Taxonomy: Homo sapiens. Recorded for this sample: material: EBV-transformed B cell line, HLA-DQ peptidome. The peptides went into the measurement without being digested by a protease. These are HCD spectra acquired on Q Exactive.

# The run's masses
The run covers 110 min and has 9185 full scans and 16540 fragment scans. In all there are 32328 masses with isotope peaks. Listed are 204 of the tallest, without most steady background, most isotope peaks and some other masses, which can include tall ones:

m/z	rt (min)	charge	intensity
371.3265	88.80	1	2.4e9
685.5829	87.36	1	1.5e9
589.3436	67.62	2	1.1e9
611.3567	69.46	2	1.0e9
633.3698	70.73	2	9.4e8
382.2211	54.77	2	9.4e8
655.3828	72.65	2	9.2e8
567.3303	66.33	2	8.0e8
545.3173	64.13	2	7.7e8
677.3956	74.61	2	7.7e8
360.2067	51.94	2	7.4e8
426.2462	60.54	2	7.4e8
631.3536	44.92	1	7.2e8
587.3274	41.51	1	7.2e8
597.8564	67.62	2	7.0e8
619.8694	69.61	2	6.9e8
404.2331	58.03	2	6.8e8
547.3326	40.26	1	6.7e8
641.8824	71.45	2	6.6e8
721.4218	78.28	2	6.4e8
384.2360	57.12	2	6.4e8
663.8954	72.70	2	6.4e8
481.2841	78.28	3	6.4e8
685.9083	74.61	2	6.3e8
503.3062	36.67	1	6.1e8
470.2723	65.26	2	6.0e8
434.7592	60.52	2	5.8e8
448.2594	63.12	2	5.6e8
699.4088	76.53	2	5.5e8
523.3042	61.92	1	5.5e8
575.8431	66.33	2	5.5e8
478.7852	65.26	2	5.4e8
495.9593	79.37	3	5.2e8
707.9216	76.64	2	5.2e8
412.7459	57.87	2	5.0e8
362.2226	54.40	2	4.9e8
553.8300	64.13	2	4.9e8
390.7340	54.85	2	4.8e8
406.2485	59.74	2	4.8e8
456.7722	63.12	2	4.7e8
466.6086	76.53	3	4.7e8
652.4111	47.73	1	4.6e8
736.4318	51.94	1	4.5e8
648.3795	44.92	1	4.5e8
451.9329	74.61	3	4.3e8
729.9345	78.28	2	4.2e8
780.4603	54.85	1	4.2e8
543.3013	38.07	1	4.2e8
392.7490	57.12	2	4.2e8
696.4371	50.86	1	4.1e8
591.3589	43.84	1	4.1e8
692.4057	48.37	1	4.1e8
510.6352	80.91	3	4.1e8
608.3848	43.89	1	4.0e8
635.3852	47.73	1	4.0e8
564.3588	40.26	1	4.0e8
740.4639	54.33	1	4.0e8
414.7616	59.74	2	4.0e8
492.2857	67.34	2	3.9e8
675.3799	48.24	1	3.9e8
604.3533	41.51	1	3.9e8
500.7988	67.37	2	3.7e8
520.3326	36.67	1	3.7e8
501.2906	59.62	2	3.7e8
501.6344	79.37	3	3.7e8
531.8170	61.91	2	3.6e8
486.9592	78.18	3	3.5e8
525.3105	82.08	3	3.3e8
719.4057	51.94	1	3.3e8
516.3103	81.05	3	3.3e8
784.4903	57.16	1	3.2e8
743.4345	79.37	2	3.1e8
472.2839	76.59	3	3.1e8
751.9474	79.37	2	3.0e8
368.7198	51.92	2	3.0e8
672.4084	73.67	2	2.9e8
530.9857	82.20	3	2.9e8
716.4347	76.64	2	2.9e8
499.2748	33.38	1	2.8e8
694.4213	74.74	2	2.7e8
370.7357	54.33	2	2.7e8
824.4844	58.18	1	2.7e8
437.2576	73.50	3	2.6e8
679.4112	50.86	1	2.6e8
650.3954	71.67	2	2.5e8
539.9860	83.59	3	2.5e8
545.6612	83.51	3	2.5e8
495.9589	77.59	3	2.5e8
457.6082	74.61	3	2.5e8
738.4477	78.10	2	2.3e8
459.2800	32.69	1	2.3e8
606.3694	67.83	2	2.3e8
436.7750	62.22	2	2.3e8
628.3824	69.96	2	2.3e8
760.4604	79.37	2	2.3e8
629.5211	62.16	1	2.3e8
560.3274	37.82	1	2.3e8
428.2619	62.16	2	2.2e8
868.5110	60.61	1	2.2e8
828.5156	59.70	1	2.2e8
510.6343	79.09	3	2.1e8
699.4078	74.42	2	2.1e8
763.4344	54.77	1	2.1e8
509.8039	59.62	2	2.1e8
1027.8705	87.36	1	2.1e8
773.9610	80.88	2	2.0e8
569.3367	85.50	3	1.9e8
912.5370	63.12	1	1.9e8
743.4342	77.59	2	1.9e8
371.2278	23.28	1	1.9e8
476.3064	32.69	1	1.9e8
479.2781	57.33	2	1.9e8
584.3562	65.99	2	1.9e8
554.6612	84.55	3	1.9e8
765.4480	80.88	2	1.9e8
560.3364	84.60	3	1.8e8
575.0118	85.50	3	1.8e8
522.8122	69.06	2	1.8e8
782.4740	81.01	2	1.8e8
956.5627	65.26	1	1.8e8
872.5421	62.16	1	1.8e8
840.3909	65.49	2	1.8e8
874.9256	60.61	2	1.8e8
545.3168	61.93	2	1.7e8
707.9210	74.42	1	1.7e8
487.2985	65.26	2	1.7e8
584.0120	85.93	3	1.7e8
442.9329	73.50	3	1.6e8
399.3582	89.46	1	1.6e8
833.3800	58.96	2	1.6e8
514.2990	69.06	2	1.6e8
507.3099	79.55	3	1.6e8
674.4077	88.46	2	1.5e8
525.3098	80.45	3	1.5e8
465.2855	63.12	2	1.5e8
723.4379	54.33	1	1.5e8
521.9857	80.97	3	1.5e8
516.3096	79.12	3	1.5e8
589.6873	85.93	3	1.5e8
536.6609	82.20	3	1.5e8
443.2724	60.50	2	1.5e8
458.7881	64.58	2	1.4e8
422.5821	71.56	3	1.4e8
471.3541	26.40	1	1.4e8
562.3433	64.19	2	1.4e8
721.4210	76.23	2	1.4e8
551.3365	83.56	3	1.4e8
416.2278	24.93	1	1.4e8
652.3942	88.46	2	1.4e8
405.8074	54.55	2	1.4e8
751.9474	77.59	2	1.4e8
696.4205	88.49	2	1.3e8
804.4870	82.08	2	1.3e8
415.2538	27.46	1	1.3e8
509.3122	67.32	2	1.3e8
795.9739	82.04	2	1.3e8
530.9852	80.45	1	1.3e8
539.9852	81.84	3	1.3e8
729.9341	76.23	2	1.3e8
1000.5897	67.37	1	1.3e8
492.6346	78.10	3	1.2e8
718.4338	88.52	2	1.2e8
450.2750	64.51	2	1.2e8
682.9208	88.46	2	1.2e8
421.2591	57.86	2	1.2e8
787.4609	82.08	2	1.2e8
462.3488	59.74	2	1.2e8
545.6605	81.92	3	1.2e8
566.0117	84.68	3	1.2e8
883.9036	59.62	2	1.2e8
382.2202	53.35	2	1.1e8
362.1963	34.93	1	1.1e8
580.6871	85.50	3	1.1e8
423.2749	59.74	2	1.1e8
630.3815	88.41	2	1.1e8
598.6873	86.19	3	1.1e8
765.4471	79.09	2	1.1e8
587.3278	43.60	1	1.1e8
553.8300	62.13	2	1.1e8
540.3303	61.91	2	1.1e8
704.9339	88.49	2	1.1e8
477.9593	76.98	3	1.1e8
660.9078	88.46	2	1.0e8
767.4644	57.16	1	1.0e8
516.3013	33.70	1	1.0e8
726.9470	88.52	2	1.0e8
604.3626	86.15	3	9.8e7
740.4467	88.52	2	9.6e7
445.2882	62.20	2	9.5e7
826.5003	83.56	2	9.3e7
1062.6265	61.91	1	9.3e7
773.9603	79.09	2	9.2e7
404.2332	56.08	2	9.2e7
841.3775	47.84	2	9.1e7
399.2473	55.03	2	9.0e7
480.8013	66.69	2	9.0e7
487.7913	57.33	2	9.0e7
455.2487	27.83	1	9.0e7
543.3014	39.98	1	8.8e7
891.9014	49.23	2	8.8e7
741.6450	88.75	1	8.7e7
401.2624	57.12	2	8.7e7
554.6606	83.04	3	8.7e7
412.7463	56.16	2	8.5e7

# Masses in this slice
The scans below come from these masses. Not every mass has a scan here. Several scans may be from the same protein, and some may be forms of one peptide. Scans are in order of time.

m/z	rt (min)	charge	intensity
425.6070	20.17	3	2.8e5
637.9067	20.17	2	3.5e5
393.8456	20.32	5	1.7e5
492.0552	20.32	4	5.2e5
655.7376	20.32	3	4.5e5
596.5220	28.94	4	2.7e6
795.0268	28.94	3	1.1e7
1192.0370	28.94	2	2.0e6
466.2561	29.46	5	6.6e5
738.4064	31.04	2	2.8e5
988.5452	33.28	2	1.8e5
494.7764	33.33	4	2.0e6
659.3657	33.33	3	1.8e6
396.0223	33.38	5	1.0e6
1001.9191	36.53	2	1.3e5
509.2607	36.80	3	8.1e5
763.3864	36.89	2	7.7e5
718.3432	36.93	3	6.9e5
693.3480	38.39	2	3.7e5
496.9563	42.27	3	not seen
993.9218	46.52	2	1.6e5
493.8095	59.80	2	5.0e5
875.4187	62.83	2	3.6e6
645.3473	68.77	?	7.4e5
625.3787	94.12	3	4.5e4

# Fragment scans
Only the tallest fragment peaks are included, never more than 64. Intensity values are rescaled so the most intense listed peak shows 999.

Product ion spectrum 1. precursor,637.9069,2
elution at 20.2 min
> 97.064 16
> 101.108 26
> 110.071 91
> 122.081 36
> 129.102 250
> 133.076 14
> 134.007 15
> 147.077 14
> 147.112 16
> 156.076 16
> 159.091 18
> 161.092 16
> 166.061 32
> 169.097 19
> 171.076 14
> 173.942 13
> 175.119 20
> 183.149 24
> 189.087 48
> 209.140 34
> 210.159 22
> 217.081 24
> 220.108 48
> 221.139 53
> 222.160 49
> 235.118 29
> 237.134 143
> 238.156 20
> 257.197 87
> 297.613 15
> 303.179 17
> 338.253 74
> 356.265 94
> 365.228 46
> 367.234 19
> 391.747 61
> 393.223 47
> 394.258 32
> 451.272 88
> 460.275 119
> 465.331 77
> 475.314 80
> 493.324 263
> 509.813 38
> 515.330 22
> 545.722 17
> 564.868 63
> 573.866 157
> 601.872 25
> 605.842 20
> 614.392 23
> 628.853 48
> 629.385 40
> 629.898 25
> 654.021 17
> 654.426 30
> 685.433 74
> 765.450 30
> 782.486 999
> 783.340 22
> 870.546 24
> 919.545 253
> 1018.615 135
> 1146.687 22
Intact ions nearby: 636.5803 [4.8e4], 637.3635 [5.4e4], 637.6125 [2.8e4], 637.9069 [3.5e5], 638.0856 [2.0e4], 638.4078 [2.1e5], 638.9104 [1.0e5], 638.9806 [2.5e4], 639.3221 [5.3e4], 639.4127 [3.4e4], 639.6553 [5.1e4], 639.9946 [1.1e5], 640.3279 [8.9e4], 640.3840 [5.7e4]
Peptide: KKVHPAVVIRQ (almost certain, 99%)
Labelled peaks: {"a1": 101.108, "imm. H": 110.071, "y1": 147.077, "int PA": 169.097, "int VH-28": 209.140, "int HP": 235.118, "int VH": 237.134, "b2": 257.197, "y2": 303.179, "b3-18": 338.253, "b3": 356.265, "int KVH": 365.228, "int PAVV": 367.234, "y7^2": 391.747, "y8^2": 460.275, "a4": 465.331, "b4-18": 475.314, "b4": 493.324, "y9^2": 509.813, "y4": 515.330, "b10^2": 564.868, "y10^2": 573.866, "y5": 614.392, "precursor-17^2": 629.385, "y6": 685.433, "y7-17": 765.450, "y7": 782.486, "y8": 919.545, "y9": 1018.615}

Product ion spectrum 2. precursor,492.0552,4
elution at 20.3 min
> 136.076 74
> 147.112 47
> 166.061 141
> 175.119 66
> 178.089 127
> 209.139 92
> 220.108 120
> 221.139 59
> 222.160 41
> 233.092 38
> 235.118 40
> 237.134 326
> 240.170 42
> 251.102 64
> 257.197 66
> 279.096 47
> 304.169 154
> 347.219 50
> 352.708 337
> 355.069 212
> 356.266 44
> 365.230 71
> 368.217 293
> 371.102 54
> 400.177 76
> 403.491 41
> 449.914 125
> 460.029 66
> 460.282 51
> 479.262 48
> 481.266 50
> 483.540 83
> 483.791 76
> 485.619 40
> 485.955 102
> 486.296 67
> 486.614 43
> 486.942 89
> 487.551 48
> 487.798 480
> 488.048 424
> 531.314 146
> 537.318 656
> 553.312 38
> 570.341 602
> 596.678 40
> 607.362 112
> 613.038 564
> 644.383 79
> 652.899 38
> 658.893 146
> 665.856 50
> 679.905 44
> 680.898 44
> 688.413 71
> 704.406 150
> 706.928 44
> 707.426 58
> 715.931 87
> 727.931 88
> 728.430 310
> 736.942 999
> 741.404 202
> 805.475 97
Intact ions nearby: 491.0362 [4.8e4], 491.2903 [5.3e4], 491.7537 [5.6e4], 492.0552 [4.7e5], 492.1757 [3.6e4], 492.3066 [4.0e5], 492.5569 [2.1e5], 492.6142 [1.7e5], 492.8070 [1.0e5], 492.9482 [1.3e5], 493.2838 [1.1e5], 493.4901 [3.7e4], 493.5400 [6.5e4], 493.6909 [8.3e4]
Relative to scan 1, the neutral mass is about 690.39 Da heavier. The peaks in common include that scan's b2 and b3. Moved by the same mass, divided by the ion's charge: scan 1's y7^2 to 736.942 (y12^2 here), y8^2 to 805.475 (y13^2 here).
Peptide: KKVHPAVVIRQRKSYR (almost certain, 99%)
Labelled peaks: {"imm. Y": 136.076, "y1": 175.119, "int VH-28": 209.139, "b6^3": 221.139, "int SY-18": 233.092, "int HP": 235.118, "int VH": 237.134, "b2-17": 240.170, "int SY": 251.102, "b2": 257.197, "b3": 356.266, "int KVH": 365.230, "y15^4": 460.029, "y15^4 13C": 460.282, "precursor-18^4": 487.551, "precursor-17^4": 487.798, "precursor-17^4 13C": 488.048, "y13^3": 537.318, "y4": 553.312, "y14^3": 570.341, "y15^3": 613.038, "b6-17": 644.383, "y10^2": 652.899, "y11-17^2": 679.905, "y11^2": 688.413, "y12-18^2": 727.931, "y12-17^2": 728.430, "y12^2": 736.942, "y13^2": 805.475}

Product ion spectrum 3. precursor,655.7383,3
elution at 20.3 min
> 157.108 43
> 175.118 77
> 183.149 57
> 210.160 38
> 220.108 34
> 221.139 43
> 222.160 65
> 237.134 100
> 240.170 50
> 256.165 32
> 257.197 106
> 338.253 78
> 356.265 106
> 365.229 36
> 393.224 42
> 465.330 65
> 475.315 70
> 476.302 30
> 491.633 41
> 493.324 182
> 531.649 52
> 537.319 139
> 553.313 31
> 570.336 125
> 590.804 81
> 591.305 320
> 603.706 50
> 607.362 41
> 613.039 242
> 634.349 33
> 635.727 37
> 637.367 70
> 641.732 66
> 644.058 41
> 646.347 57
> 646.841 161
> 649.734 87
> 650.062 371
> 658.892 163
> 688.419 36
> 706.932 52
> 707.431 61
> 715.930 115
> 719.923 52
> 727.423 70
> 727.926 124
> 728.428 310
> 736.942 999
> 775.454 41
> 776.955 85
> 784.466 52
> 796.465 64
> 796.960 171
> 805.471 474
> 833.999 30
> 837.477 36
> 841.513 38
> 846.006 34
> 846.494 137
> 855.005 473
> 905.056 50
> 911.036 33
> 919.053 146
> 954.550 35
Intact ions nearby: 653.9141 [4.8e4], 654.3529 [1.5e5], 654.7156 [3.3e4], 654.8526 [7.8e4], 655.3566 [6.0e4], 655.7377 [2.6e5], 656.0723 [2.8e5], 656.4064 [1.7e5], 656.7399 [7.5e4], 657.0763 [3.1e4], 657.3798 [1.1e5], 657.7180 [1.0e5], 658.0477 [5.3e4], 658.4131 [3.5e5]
The same neutral mass as scan 2, at another charge and at about the same time. Recurring here: scan 2's y1, y4, y11^2, y12^2, y13^2, y13^3, y14^3 and y15^3.
Peptide: KKVHPAVVIRQRKSYR (almost certain, 99%)
Labelled peaks: {"y1-18": 157.108, "y1": 175.118, "int VH": 237.134, "b2-17": 240.170, "b2": 257.197, "b3-18": 338.253, "b3": 356.265, "int KVH": 365.229, "a4": 465.330, "b4-18": 475.315, "b4-17": 476.302, "b4": 493.324, "y13^3": 537.319, "y4": 553.313, "y14^3": 570.336, "y15^3": 613.039, "precursor-18^3": 649.734, "precursor-17^3": 650.062, "y11^2": 688.419, "y12-17^2": 728.428, "y12^2": 736.942, "y13-18^2": 796.465, "y13-17^2": 796.960, "y13^2": 805.471, "y14-18^2": 846.006, "y14-17^2": 846.494, "y14^2": 855.005, "y15^2": 919.053}

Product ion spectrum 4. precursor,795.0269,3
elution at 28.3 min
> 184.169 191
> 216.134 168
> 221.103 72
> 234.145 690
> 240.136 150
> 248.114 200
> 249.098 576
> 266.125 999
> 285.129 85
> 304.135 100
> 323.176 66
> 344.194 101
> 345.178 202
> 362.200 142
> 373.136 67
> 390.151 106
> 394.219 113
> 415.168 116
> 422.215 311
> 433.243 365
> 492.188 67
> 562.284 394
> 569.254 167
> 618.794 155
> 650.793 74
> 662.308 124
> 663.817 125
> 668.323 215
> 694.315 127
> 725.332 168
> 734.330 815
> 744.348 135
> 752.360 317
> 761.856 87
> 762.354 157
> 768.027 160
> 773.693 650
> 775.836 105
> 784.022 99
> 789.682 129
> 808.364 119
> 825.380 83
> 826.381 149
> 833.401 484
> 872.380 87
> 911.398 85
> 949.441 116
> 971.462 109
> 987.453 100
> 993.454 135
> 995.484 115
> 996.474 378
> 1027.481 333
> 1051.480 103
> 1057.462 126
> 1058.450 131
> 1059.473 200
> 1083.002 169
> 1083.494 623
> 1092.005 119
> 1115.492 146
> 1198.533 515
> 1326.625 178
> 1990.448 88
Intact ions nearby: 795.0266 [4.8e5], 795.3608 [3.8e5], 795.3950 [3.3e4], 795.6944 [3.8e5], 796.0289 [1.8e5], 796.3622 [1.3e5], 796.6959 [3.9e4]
Peptide: HQGVM(ox)VGMGQKDCYVGDEAQSK (highly likely, 90%)
Labelled peaks: {"y2-18": 216.134, "y2": 234.145, "b2-18": 248.114, "b2-17": 249.098, "b2": 266.125, "b5^2": 285.129, "int GVM(ox)": 304.135, "y3-18": 344.194, "y3-17": 345.178, "y3": 362.200, "int GDEA": 373.136, "a4": 394.219, "b4": 422.215, "y4": 433.243, "y5": 562.284, "b5": 569.254, "b6": 668.323, "b7": 725.332, "y7": 734.330, "precursor-64^3": 773.693, "b14^2": 775.836, "b15^2": 825.380, "y8": 833.401, "b17^2": 911.398, "y9": 996.474, "y20^2": 1059.473}

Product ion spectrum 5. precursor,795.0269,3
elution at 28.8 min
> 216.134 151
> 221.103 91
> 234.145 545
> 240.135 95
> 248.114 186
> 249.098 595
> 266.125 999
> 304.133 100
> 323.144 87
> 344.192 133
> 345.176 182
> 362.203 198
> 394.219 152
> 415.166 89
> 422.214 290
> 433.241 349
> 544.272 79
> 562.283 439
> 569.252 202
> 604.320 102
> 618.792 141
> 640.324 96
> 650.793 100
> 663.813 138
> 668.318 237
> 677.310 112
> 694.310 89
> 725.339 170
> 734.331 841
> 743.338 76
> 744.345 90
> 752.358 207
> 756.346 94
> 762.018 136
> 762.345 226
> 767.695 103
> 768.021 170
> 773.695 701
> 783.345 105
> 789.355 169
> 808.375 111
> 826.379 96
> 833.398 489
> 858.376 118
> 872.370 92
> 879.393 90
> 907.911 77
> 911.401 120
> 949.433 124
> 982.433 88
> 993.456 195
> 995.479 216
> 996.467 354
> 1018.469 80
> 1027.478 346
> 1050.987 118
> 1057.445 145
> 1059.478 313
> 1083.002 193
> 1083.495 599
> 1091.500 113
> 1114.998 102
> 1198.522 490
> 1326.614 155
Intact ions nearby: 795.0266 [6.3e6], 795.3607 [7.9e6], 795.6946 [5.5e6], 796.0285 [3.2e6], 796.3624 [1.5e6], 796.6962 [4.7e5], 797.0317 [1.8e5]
The same precursor as scan 4. Recurring here: scan 4's y2, y3, y4, y5, y7, y8, y9 and y20^2.
Peptide: HQGVM(ox)VGMGQKDCYVGDEAQSK (highly likely, 90%)
Labelled peaks: {"y2-18": 216.134, "y2": 234.145, "b2-18": 248.114, "b2-17": 249.098, "b2": 266.125, "int GVM(ox)": 304.133, "b3": 323.144, "y3-18": 344.192, "y3-17": 345.176, "y3": 362.203, "a4": 394.219, "b4": 422.214, "y4": 433.241, "y5-18": 544.272, "y5": 562.283, "b5": 569.252, "b6-64": 604.320, "a6": 640.324, "b6": 668.318, "y6": 677.310, "b7": 725.339, "y7": 734.331, "precursor-17^3": 789.355, "y8": 833.398, "y16^2": 858.376, "y17^2": 907.911, "b17^2": 911.401, "y9": 996.467, "y20^2": 1059.478, "y21-17^2": 1114.998}

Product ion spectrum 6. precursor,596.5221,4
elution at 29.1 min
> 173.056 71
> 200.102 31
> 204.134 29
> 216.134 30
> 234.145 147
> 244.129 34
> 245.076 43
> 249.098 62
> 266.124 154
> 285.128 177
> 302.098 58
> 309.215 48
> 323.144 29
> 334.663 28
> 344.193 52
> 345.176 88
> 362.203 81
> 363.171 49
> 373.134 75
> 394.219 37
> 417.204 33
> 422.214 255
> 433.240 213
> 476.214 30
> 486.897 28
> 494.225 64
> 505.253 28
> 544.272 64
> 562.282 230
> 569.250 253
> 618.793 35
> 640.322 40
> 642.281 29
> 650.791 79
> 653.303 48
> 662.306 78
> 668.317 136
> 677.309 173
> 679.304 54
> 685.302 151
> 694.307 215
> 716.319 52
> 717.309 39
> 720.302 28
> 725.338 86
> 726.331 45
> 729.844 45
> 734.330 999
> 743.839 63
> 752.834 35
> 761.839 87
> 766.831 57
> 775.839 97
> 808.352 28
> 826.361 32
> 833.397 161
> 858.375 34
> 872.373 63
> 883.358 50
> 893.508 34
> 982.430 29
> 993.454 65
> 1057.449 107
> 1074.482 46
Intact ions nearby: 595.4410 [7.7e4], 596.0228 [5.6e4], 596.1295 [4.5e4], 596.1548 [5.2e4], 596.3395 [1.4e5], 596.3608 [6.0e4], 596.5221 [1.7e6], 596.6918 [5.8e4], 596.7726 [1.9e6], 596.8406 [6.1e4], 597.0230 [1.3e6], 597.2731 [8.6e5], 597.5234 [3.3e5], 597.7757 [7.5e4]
The same neutral mass as scan 4, at another charge. Recurring here: scan 4's b6, b7, y2, y3, y4, y5, y7 and y8.
Peptide: HQGVM(ox)VGMGQKDCYVGDEAQSK (highly likely, 90%)
Labelled peaks: {"int GD": 173.056, "int AQ": 200.102, "y2-18": 216.134, "y2": 234.145, "int KD": 244.129, "int DE": 245.076, "b2-17": 249.098, "b2": 266.124, "b5^2": 285.128, "int GDE": 302.098, "b3": 323.144, "b6^2": 334.663, "y3-18": 344.193, "y3-17": 345.176, "y3": 362.203, "b7^2": 363.171, "int GDEA": 373.134, "a4": 394.219, "y8^2": 417.204, "b4": 422.214, "y4": 433.240, "b5-64": 505.253, "y5-18": 544.272, "y5": 562.282, "b5": 569.250, "a6": 640.322, "b6": 668.317, "y6": 677.309, "y7-18": 716.319, "b20^3": 717.309, "b7": 725.338, "y7": 734.330, "b14-18^2": 766.831, "y8": 833.397, "y16^2": 858.375}

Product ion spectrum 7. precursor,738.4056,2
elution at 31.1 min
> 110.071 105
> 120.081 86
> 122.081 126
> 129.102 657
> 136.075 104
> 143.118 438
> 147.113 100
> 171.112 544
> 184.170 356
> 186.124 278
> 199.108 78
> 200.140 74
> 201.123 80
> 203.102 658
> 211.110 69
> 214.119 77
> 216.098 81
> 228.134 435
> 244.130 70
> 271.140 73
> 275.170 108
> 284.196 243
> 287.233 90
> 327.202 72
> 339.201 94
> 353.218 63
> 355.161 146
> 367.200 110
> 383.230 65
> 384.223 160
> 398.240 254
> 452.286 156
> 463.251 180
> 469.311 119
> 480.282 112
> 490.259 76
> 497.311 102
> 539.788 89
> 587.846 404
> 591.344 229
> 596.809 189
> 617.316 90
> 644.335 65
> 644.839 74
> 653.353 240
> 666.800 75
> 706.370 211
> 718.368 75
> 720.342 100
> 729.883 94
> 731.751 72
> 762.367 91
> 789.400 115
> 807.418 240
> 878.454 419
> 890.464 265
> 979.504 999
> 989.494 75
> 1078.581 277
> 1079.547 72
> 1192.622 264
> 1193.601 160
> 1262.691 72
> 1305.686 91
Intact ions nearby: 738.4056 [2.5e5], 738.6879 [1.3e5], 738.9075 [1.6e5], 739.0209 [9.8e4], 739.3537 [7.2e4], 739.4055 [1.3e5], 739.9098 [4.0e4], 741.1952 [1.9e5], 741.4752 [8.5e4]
Peptide: GILNVTATDKSTGKA (almost certain, 99%)
Labelled peaks: {"a2": 143.118, "b2": 171.112, "int GK": 186.124, "y2-18": 200.140, "y2-17": 201.123, "int NV": 214.119, "int LN": 228.134, "int DK": 244.130, "y3": 275.170, "b3": 284.196, "int LNV": 327.202, "b4": 398.240, "y5": 463.251, "a5": 469.311, "b5-17": 480.282, "y10^2": 490.259, "b5": 497.311, "y11^2": 539.788, "y6": 591.344, "y12^2": 596.809, "y13-17^2": 644.839, "y13^2": 653.353, "y7": 706.370, "precursor-17^2": 729.883, "y8-18": 789.400, "y8": 807.418, "y9": 878.454, "y10": 979.504, "y11": 1078.581, "y12": 1192.622, "y13": 1305.686}

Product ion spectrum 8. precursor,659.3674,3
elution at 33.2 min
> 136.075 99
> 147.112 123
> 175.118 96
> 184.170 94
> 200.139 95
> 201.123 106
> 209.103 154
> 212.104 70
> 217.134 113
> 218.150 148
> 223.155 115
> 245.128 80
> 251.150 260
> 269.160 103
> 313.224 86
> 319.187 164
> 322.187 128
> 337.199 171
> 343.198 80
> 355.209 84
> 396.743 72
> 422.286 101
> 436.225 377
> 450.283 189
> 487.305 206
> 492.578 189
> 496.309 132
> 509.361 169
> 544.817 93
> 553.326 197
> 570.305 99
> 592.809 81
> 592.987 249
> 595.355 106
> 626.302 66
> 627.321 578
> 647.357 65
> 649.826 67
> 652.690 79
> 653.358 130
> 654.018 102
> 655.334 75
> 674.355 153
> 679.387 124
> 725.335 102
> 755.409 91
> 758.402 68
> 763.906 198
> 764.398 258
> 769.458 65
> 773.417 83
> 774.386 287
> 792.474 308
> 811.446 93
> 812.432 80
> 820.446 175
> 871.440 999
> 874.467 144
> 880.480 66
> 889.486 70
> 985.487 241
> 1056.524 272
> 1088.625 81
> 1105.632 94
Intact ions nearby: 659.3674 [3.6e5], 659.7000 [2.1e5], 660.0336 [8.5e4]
Peptide: KAHLGTALKANPFGGASHAK (almost certain, 99%)
Labelled peaks: {"y1": 147.112, "b2": 200.139, "y2-17": 201.123, "int AH": 209.103, "int NP": 212.104, "b4-17^2": 217.134, "y2": 218.150, "int HL-28": 223.155, "int PF": 245.128, "int HL": 251.150, "int ALK": 313.224, "b3-18": 319.187, "int AHL": 322.187, "b3": 337.199, "int LGTA": 343.198, "y3": 355.209, "b8^2": 396.743, "a4": 422.286, "y9^2": 436.225, "b4": 450.283, "b10-18^2": 487.305, "b10^2": 496.309, "b11-17^2": 544.817, "b11^2": 553.326, "y6": 570.305, "y12^2": 592.809, "y18^3": 592.987, "y7": 627.321, "precursor-18^3": 653.358, "b7": 679.387, "y16^2": 763.906, "y8": 774.386, "b8": 792.474, "b17^2": 811.446, "y17^2": 820.446, "y9": 871.440, "y10": 985.487, "y11": 1056.524, "b11-17": 1088.625}

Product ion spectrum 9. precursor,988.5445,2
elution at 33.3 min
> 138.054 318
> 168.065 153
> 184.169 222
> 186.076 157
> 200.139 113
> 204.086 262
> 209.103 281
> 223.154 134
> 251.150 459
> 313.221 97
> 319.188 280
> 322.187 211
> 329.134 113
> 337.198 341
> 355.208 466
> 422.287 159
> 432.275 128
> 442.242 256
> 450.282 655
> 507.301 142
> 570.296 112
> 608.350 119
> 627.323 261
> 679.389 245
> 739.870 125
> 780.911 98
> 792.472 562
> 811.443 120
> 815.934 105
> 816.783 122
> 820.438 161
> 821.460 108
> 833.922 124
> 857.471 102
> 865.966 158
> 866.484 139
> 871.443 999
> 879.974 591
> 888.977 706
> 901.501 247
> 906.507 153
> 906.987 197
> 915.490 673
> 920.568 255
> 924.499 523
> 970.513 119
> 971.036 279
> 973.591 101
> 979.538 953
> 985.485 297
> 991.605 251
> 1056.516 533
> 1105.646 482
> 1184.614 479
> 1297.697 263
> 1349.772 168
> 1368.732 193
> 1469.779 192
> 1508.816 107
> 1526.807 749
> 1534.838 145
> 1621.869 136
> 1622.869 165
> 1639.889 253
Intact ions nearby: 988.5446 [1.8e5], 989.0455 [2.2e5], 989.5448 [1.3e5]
The same neutral mass as scan 8, at another charge and at about the same time. The peaks in common include that scan's b17^2, y3, y6, y7, y9, y10, y11 and y17^2.
Peptide: KAHLGTALKANPFGGASHAK (almost certain, 99%)
Labelled peaks: {"b2": 200.139, "int AH": 209.103, "int HL-28": 223.154, "int HL": 251.150, "int ALK": 313.221, "b3-18": 319.188, "int AHL": 322.187, "b3": 337.198, "y3": 355.208, "a4": 422.287, "b4-18": 432.275, "y4": 442.242, "b4": 450.282, "b5": 507.301, "y6": 570.296, "b6": 608.350, "y7": 627.323, "b7": 679.389, "b8": 792.472, "b17^2": 811.443, "y17^2": 820.438, "y9": 871.443, "b18^2": 879.974, "y18^2": 888.977, "b19-17^2": 906.987, "b19^2": 915.490, "b9": 920.568, "y19^2": 924.499, "b10-18": 973.591, "precursor-18^2": 979.538, "y10": 985.485, "b10": 991.605, "y11": 1056.516, "b11": 1105.646, "y12": 1184.614, "y13": 1297.697, "b13": 1349.772, "y14": 1368.732, "y15": 1469.779, "y16": 1526.807, "b16": 1534.838, "b17": 1621.869, "y17-17": 1622.869, "y17": 1639.889}

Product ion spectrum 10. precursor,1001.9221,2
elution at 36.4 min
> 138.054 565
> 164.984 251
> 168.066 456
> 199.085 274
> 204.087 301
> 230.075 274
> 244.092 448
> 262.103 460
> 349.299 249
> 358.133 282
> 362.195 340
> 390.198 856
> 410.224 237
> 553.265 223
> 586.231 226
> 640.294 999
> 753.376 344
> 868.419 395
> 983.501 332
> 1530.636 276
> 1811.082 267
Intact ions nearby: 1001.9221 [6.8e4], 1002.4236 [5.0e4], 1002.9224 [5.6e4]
Peptide: NDQDNNSSM(ox)IDISYKQD (almost certain, 99%)
Labelled peaks: {"b2": 230.075, "y2-18": 244.092, "y2": 262.103, "b3": 358.133, "y3": 390.198, "y4": 553.265, "y5": 640.294, "y6": 753.376, "y7": 868.419}

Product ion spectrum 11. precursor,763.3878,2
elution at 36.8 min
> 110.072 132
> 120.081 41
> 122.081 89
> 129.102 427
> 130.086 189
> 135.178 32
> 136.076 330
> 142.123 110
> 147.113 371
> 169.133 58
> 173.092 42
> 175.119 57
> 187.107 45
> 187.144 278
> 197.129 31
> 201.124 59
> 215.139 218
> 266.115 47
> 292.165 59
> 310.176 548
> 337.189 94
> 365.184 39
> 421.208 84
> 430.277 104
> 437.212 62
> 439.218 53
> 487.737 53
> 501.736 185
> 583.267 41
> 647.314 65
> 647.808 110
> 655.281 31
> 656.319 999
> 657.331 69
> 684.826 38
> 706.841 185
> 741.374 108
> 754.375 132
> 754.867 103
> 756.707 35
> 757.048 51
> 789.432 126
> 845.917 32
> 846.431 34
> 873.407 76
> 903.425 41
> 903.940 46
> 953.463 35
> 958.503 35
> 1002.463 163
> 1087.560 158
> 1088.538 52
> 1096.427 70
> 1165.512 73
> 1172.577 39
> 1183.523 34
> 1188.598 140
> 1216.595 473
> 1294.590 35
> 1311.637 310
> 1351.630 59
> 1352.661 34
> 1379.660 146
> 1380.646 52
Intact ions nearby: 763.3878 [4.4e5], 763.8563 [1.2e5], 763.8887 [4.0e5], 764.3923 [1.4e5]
Peptide: ITPGARGAFSEEYK (almost certain, 99%)
Labelled peaks: {"imm. F": 120.081, "y1-18": 129.102, "y1-17": 130.086, "imm. Y": 136.076, "y1": 147.113, "a2": 187.144, "b2-18": 197.129, "b2": 215.139, "y2-18": 292.165, "y2": 310.176, "y3-18": 421.208, "y3": 439.218, "y12-18^2": 647.314, "y12-17^2": 647.808, "y12^2": 656.319, "y13^2": 706.841, "precursor-18^2": 754.375, "precursor-17^2": 754.867, "y7": 873.407, "b10": 958.503, "b11": 1087.560, "a12": 1188.598, "b12": 1216.595, "y12-17": 1294.590, "y12": 1311.637, "b13": 1379.660}

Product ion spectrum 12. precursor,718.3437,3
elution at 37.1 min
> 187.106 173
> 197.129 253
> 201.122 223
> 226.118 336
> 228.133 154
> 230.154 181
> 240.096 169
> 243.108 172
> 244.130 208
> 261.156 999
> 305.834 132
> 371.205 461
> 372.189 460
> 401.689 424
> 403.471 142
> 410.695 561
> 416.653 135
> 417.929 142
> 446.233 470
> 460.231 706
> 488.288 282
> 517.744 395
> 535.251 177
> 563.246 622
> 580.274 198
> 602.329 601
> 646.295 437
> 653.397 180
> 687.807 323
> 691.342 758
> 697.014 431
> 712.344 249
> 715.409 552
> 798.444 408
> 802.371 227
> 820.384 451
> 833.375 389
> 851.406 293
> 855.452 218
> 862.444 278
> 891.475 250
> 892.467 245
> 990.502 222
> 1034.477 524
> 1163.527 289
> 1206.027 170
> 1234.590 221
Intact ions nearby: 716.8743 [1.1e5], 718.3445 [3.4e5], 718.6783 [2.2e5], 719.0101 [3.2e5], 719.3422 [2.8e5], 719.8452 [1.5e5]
Peptide: GRMSMKEVDEQM(ox)LNVQNK (almost certain, 99%)
Labelled peaks: {"int QN": 243.108, "y2-17": 244.130, "y2": 261.156, "y3-18": 371.205, "y3-17": 372.189, "b7-18^2": 401.689, "b7^2": 410.695, "b8^2": 460.231, "y4": 488.288, "b9^2": 517.744, "a5": 535.251, "b5": 563.246, "y5": 602.329, "b11^2": 646.295, "b6": 691.342, "precursor-64^3": 697.014, "precursor-18^3": 712.344, "y6": 715.409, "b7-18": 802.371, "b7": 820.384, "b14^2": 833.375, "y7": 862.444, "y8": 990.502, "b9": 1034.477, "b10": 1163.527, "y10": 1234.590}

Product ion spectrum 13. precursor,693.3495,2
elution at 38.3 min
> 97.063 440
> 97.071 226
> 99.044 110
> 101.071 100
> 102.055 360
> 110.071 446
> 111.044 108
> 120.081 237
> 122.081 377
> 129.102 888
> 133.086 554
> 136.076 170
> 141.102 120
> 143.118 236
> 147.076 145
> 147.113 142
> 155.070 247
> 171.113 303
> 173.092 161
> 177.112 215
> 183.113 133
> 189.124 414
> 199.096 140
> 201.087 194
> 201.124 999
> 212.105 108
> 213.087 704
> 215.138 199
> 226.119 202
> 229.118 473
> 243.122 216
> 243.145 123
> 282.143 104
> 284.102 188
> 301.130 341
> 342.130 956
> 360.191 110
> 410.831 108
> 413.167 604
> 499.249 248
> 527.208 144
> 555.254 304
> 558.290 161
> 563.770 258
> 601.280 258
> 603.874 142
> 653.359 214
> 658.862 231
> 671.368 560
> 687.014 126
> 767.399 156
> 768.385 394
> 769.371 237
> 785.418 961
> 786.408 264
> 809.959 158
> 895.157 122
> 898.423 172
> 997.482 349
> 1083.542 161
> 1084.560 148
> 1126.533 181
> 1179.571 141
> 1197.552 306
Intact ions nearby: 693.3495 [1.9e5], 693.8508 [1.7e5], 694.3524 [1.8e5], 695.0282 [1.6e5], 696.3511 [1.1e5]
Peptide: DLNKSINPDEAVA (almost certain, 99%)
Labelled peaks: {"imm. E": 102.055, "y2-18": 171.113, "y2": 189.124, "a2": 201.124, "b2": 229.118, "int PDE": 342.130, "int PDEA": 413.167, "b9^2": 499.249, "b10-17^2": 555.254, "b5": 558.290, "b10^2": 563.770, "y6": 601.280, "b6-18": 653.359, "b6": 671.368, "b7-18": 767.399, "b7-17": 768.385, "b7": 785.418, "y9-17": 898.423, "b9": 997.482, "b10": 1126.533, "b11-18": 1179.571, "b11": 1197.552}

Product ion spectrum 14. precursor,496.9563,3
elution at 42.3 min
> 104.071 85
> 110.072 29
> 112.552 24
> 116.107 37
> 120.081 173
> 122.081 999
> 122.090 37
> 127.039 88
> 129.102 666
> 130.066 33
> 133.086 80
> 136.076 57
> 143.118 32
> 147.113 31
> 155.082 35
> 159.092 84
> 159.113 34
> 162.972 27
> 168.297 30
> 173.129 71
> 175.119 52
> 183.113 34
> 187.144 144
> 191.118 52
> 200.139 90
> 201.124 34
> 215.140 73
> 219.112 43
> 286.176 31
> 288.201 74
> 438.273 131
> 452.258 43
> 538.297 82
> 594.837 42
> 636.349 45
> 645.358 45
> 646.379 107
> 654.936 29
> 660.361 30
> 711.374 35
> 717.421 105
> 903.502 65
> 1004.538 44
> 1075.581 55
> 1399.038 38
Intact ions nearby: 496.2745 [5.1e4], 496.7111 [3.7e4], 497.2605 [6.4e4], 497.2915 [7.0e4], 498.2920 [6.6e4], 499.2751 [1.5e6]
Peptide: AKTLATWATKELR (almost certain, 99%)
Labelled peaks: {"imm. W": 159.092, "y1": 175.119, "b2-17": 183.113, "b2": 200.139, "int TLA": 286.176, "y2": 288.201, "y7^2": 452.258, "y9^2": 538.297, "y10^2": 594.837, "y11-18^2": 636.349, "y11^2": 645.358, "y5": 646.379, "y6": 717.421, "y7": 903.502, "y8": 1004.538, "y9": 1075.581}

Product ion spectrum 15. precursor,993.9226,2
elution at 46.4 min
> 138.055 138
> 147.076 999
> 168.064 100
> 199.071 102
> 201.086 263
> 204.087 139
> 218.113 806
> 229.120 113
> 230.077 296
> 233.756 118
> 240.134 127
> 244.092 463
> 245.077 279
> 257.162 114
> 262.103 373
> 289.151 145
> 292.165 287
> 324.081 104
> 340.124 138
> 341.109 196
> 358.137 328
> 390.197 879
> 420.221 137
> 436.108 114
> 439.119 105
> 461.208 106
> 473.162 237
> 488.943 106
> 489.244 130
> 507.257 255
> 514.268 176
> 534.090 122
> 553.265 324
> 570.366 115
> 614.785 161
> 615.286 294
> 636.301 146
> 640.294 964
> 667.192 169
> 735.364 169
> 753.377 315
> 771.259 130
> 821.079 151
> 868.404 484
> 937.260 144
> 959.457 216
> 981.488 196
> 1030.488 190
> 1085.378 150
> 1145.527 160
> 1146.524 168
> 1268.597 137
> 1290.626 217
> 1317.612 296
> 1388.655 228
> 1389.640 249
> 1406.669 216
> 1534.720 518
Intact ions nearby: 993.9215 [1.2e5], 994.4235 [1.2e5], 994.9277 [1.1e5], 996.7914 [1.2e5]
Compared with scan 10, the neutral mass is about 16.00 Da lighter. Shared peaks include that scan's b2, b3, y2, y3, y4, y5, y6 and y7.
Peptide: NDQDNNSSMIDISYKQD (almost certain, 99%)
Labelled peaks: {"int ID": 229.120, "b2": 230.077, "y2-18": 244.092, "y2-17": 245.077, "int KQ": 257.162, "y2": 262.103, "int YK": 292.165, "b3-18": 340.124, "b3-17": 341.109, "b3": 358.137, "y3": 390.197, "int YKQ": 420.221, "b4": 473.162, "int SYKQ": 507.257, "y4": 553.265, "y5": 640.294, "y6-18": 735.364, "y6": 753.377, "b7-17": 771.259, "y7": 868.404, "y8": 981.488}

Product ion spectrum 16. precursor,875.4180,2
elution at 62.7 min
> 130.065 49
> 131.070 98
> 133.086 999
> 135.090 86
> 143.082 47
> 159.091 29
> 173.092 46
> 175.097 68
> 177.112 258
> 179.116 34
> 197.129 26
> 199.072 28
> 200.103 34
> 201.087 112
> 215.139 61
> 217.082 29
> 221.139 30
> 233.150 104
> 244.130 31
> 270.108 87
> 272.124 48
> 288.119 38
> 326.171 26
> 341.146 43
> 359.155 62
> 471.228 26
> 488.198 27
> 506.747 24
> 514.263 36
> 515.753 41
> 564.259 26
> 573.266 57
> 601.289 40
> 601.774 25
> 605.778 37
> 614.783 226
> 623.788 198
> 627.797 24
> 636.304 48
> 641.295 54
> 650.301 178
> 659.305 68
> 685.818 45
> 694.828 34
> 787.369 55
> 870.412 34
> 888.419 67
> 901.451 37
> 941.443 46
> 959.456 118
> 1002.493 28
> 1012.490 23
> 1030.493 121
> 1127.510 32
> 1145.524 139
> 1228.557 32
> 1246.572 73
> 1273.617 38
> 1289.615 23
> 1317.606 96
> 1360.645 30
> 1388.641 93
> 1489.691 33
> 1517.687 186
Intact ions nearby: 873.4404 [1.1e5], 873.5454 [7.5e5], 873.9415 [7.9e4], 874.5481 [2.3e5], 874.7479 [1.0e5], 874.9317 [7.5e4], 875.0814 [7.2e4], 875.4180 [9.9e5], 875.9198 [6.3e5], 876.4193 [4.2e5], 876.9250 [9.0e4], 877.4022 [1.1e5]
Peptide: none found

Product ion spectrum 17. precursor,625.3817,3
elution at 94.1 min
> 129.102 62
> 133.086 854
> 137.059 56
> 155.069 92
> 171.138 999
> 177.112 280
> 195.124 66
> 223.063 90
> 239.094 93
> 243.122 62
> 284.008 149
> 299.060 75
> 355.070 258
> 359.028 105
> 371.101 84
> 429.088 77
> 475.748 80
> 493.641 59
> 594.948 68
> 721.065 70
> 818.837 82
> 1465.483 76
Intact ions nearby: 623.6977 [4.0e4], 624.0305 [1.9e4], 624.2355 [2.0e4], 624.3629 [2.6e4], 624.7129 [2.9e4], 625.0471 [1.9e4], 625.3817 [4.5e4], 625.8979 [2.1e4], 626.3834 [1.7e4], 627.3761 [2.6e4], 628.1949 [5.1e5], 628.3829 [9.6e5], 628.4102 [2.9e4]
Peptide: unassigned

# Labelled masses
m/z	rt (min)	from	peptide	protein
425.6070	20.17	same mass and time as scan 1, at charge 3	KKVHPAVVIRQ	RPL23
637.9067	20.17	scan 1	KKVHPAVVIRQ	RPL23
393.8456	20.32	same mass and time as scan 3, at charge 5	KKVHPAVVIRQRKSYR	RPL23
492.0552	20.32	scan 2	KKVHPAVVIRQRKSYR	RPL23
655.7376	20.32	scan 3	KKVHPAVVIRQRKSYR	RPL23
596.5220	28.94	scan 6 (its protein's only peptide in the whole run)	HQGVM(ox)VGMGQKDCYVGDEAQSK	ACTBL2 (rests on one peptide)
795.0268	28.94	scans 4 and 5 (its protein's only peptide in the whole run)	HQGVM(ox)VGMGQKDCYVGDEAQSK	ACTBL2 (rests on one peptide)
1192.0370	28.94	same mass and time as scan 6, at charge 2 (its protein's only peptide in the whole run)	HQGVM(ox)VGMGQKDCYVGDEAQSK	ACTBL2 (rests on one peptide)
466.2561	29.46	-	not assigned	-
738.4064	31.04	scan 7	GILNVTATDKSTGKA	HSPA1A
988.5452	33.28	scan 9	KAHLGTALKANPFGGASHAK	RPS23
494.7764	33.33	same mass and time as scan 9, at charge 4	KAHLGTALKANPFGGASHAK	RPS23
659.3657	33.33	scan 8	KAHLGTALKANPFGGASHAK	RPS23
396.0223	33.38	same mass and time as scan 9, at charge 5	KAHLGTALKANPFGGASHAK	RPS23
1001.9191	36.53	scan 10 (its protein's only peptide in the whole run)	NDQDNNSSM(ox)IDISYKQD	VPS13C (rests on one peptide)
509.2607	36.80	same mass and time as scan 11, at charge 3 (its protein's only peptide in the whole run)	ITPGARGAFSEEYK	CNP (rests on one peptide)
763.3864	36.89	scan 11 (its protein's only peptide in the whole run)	ITPGARGAFSEEYK	CNP (rests on one peptide)
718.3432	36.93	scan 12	GRMSMKEVDEQM(ox)LNVQNK	TUBB (or a close relative)
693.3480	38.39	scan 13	DLNKSINPDEAVA	HSPA1A (or a close relative)
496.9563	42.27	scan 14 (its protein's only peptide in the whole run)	AKTLATWATKELR	KPNB1 (rests on one peptide)
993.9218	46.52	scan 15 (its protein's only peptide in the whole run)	NDQDNNSSMIDISYKQD	VPS13C (rests on one peptide)
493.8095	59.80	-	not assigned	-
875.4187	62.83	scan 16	not assigned	-
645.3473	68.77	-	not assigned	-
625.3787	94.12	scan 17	not assigned	-

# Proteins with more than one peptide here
- Scans 1, 2 and 3: 2 peptides of Large ribosomal subunit protein uL14 (RPL23, P62829). These scans cover residues 74-89 of its 140 residues.
- Scans 7 and 13: 2 peptides of Heat shock 70 kDa protein 1A (HSPA1A, P0DMV8). These scans cover residues 358-370 and 484-498 of its 641 residues. 1 of the peptides could also come from a close relative.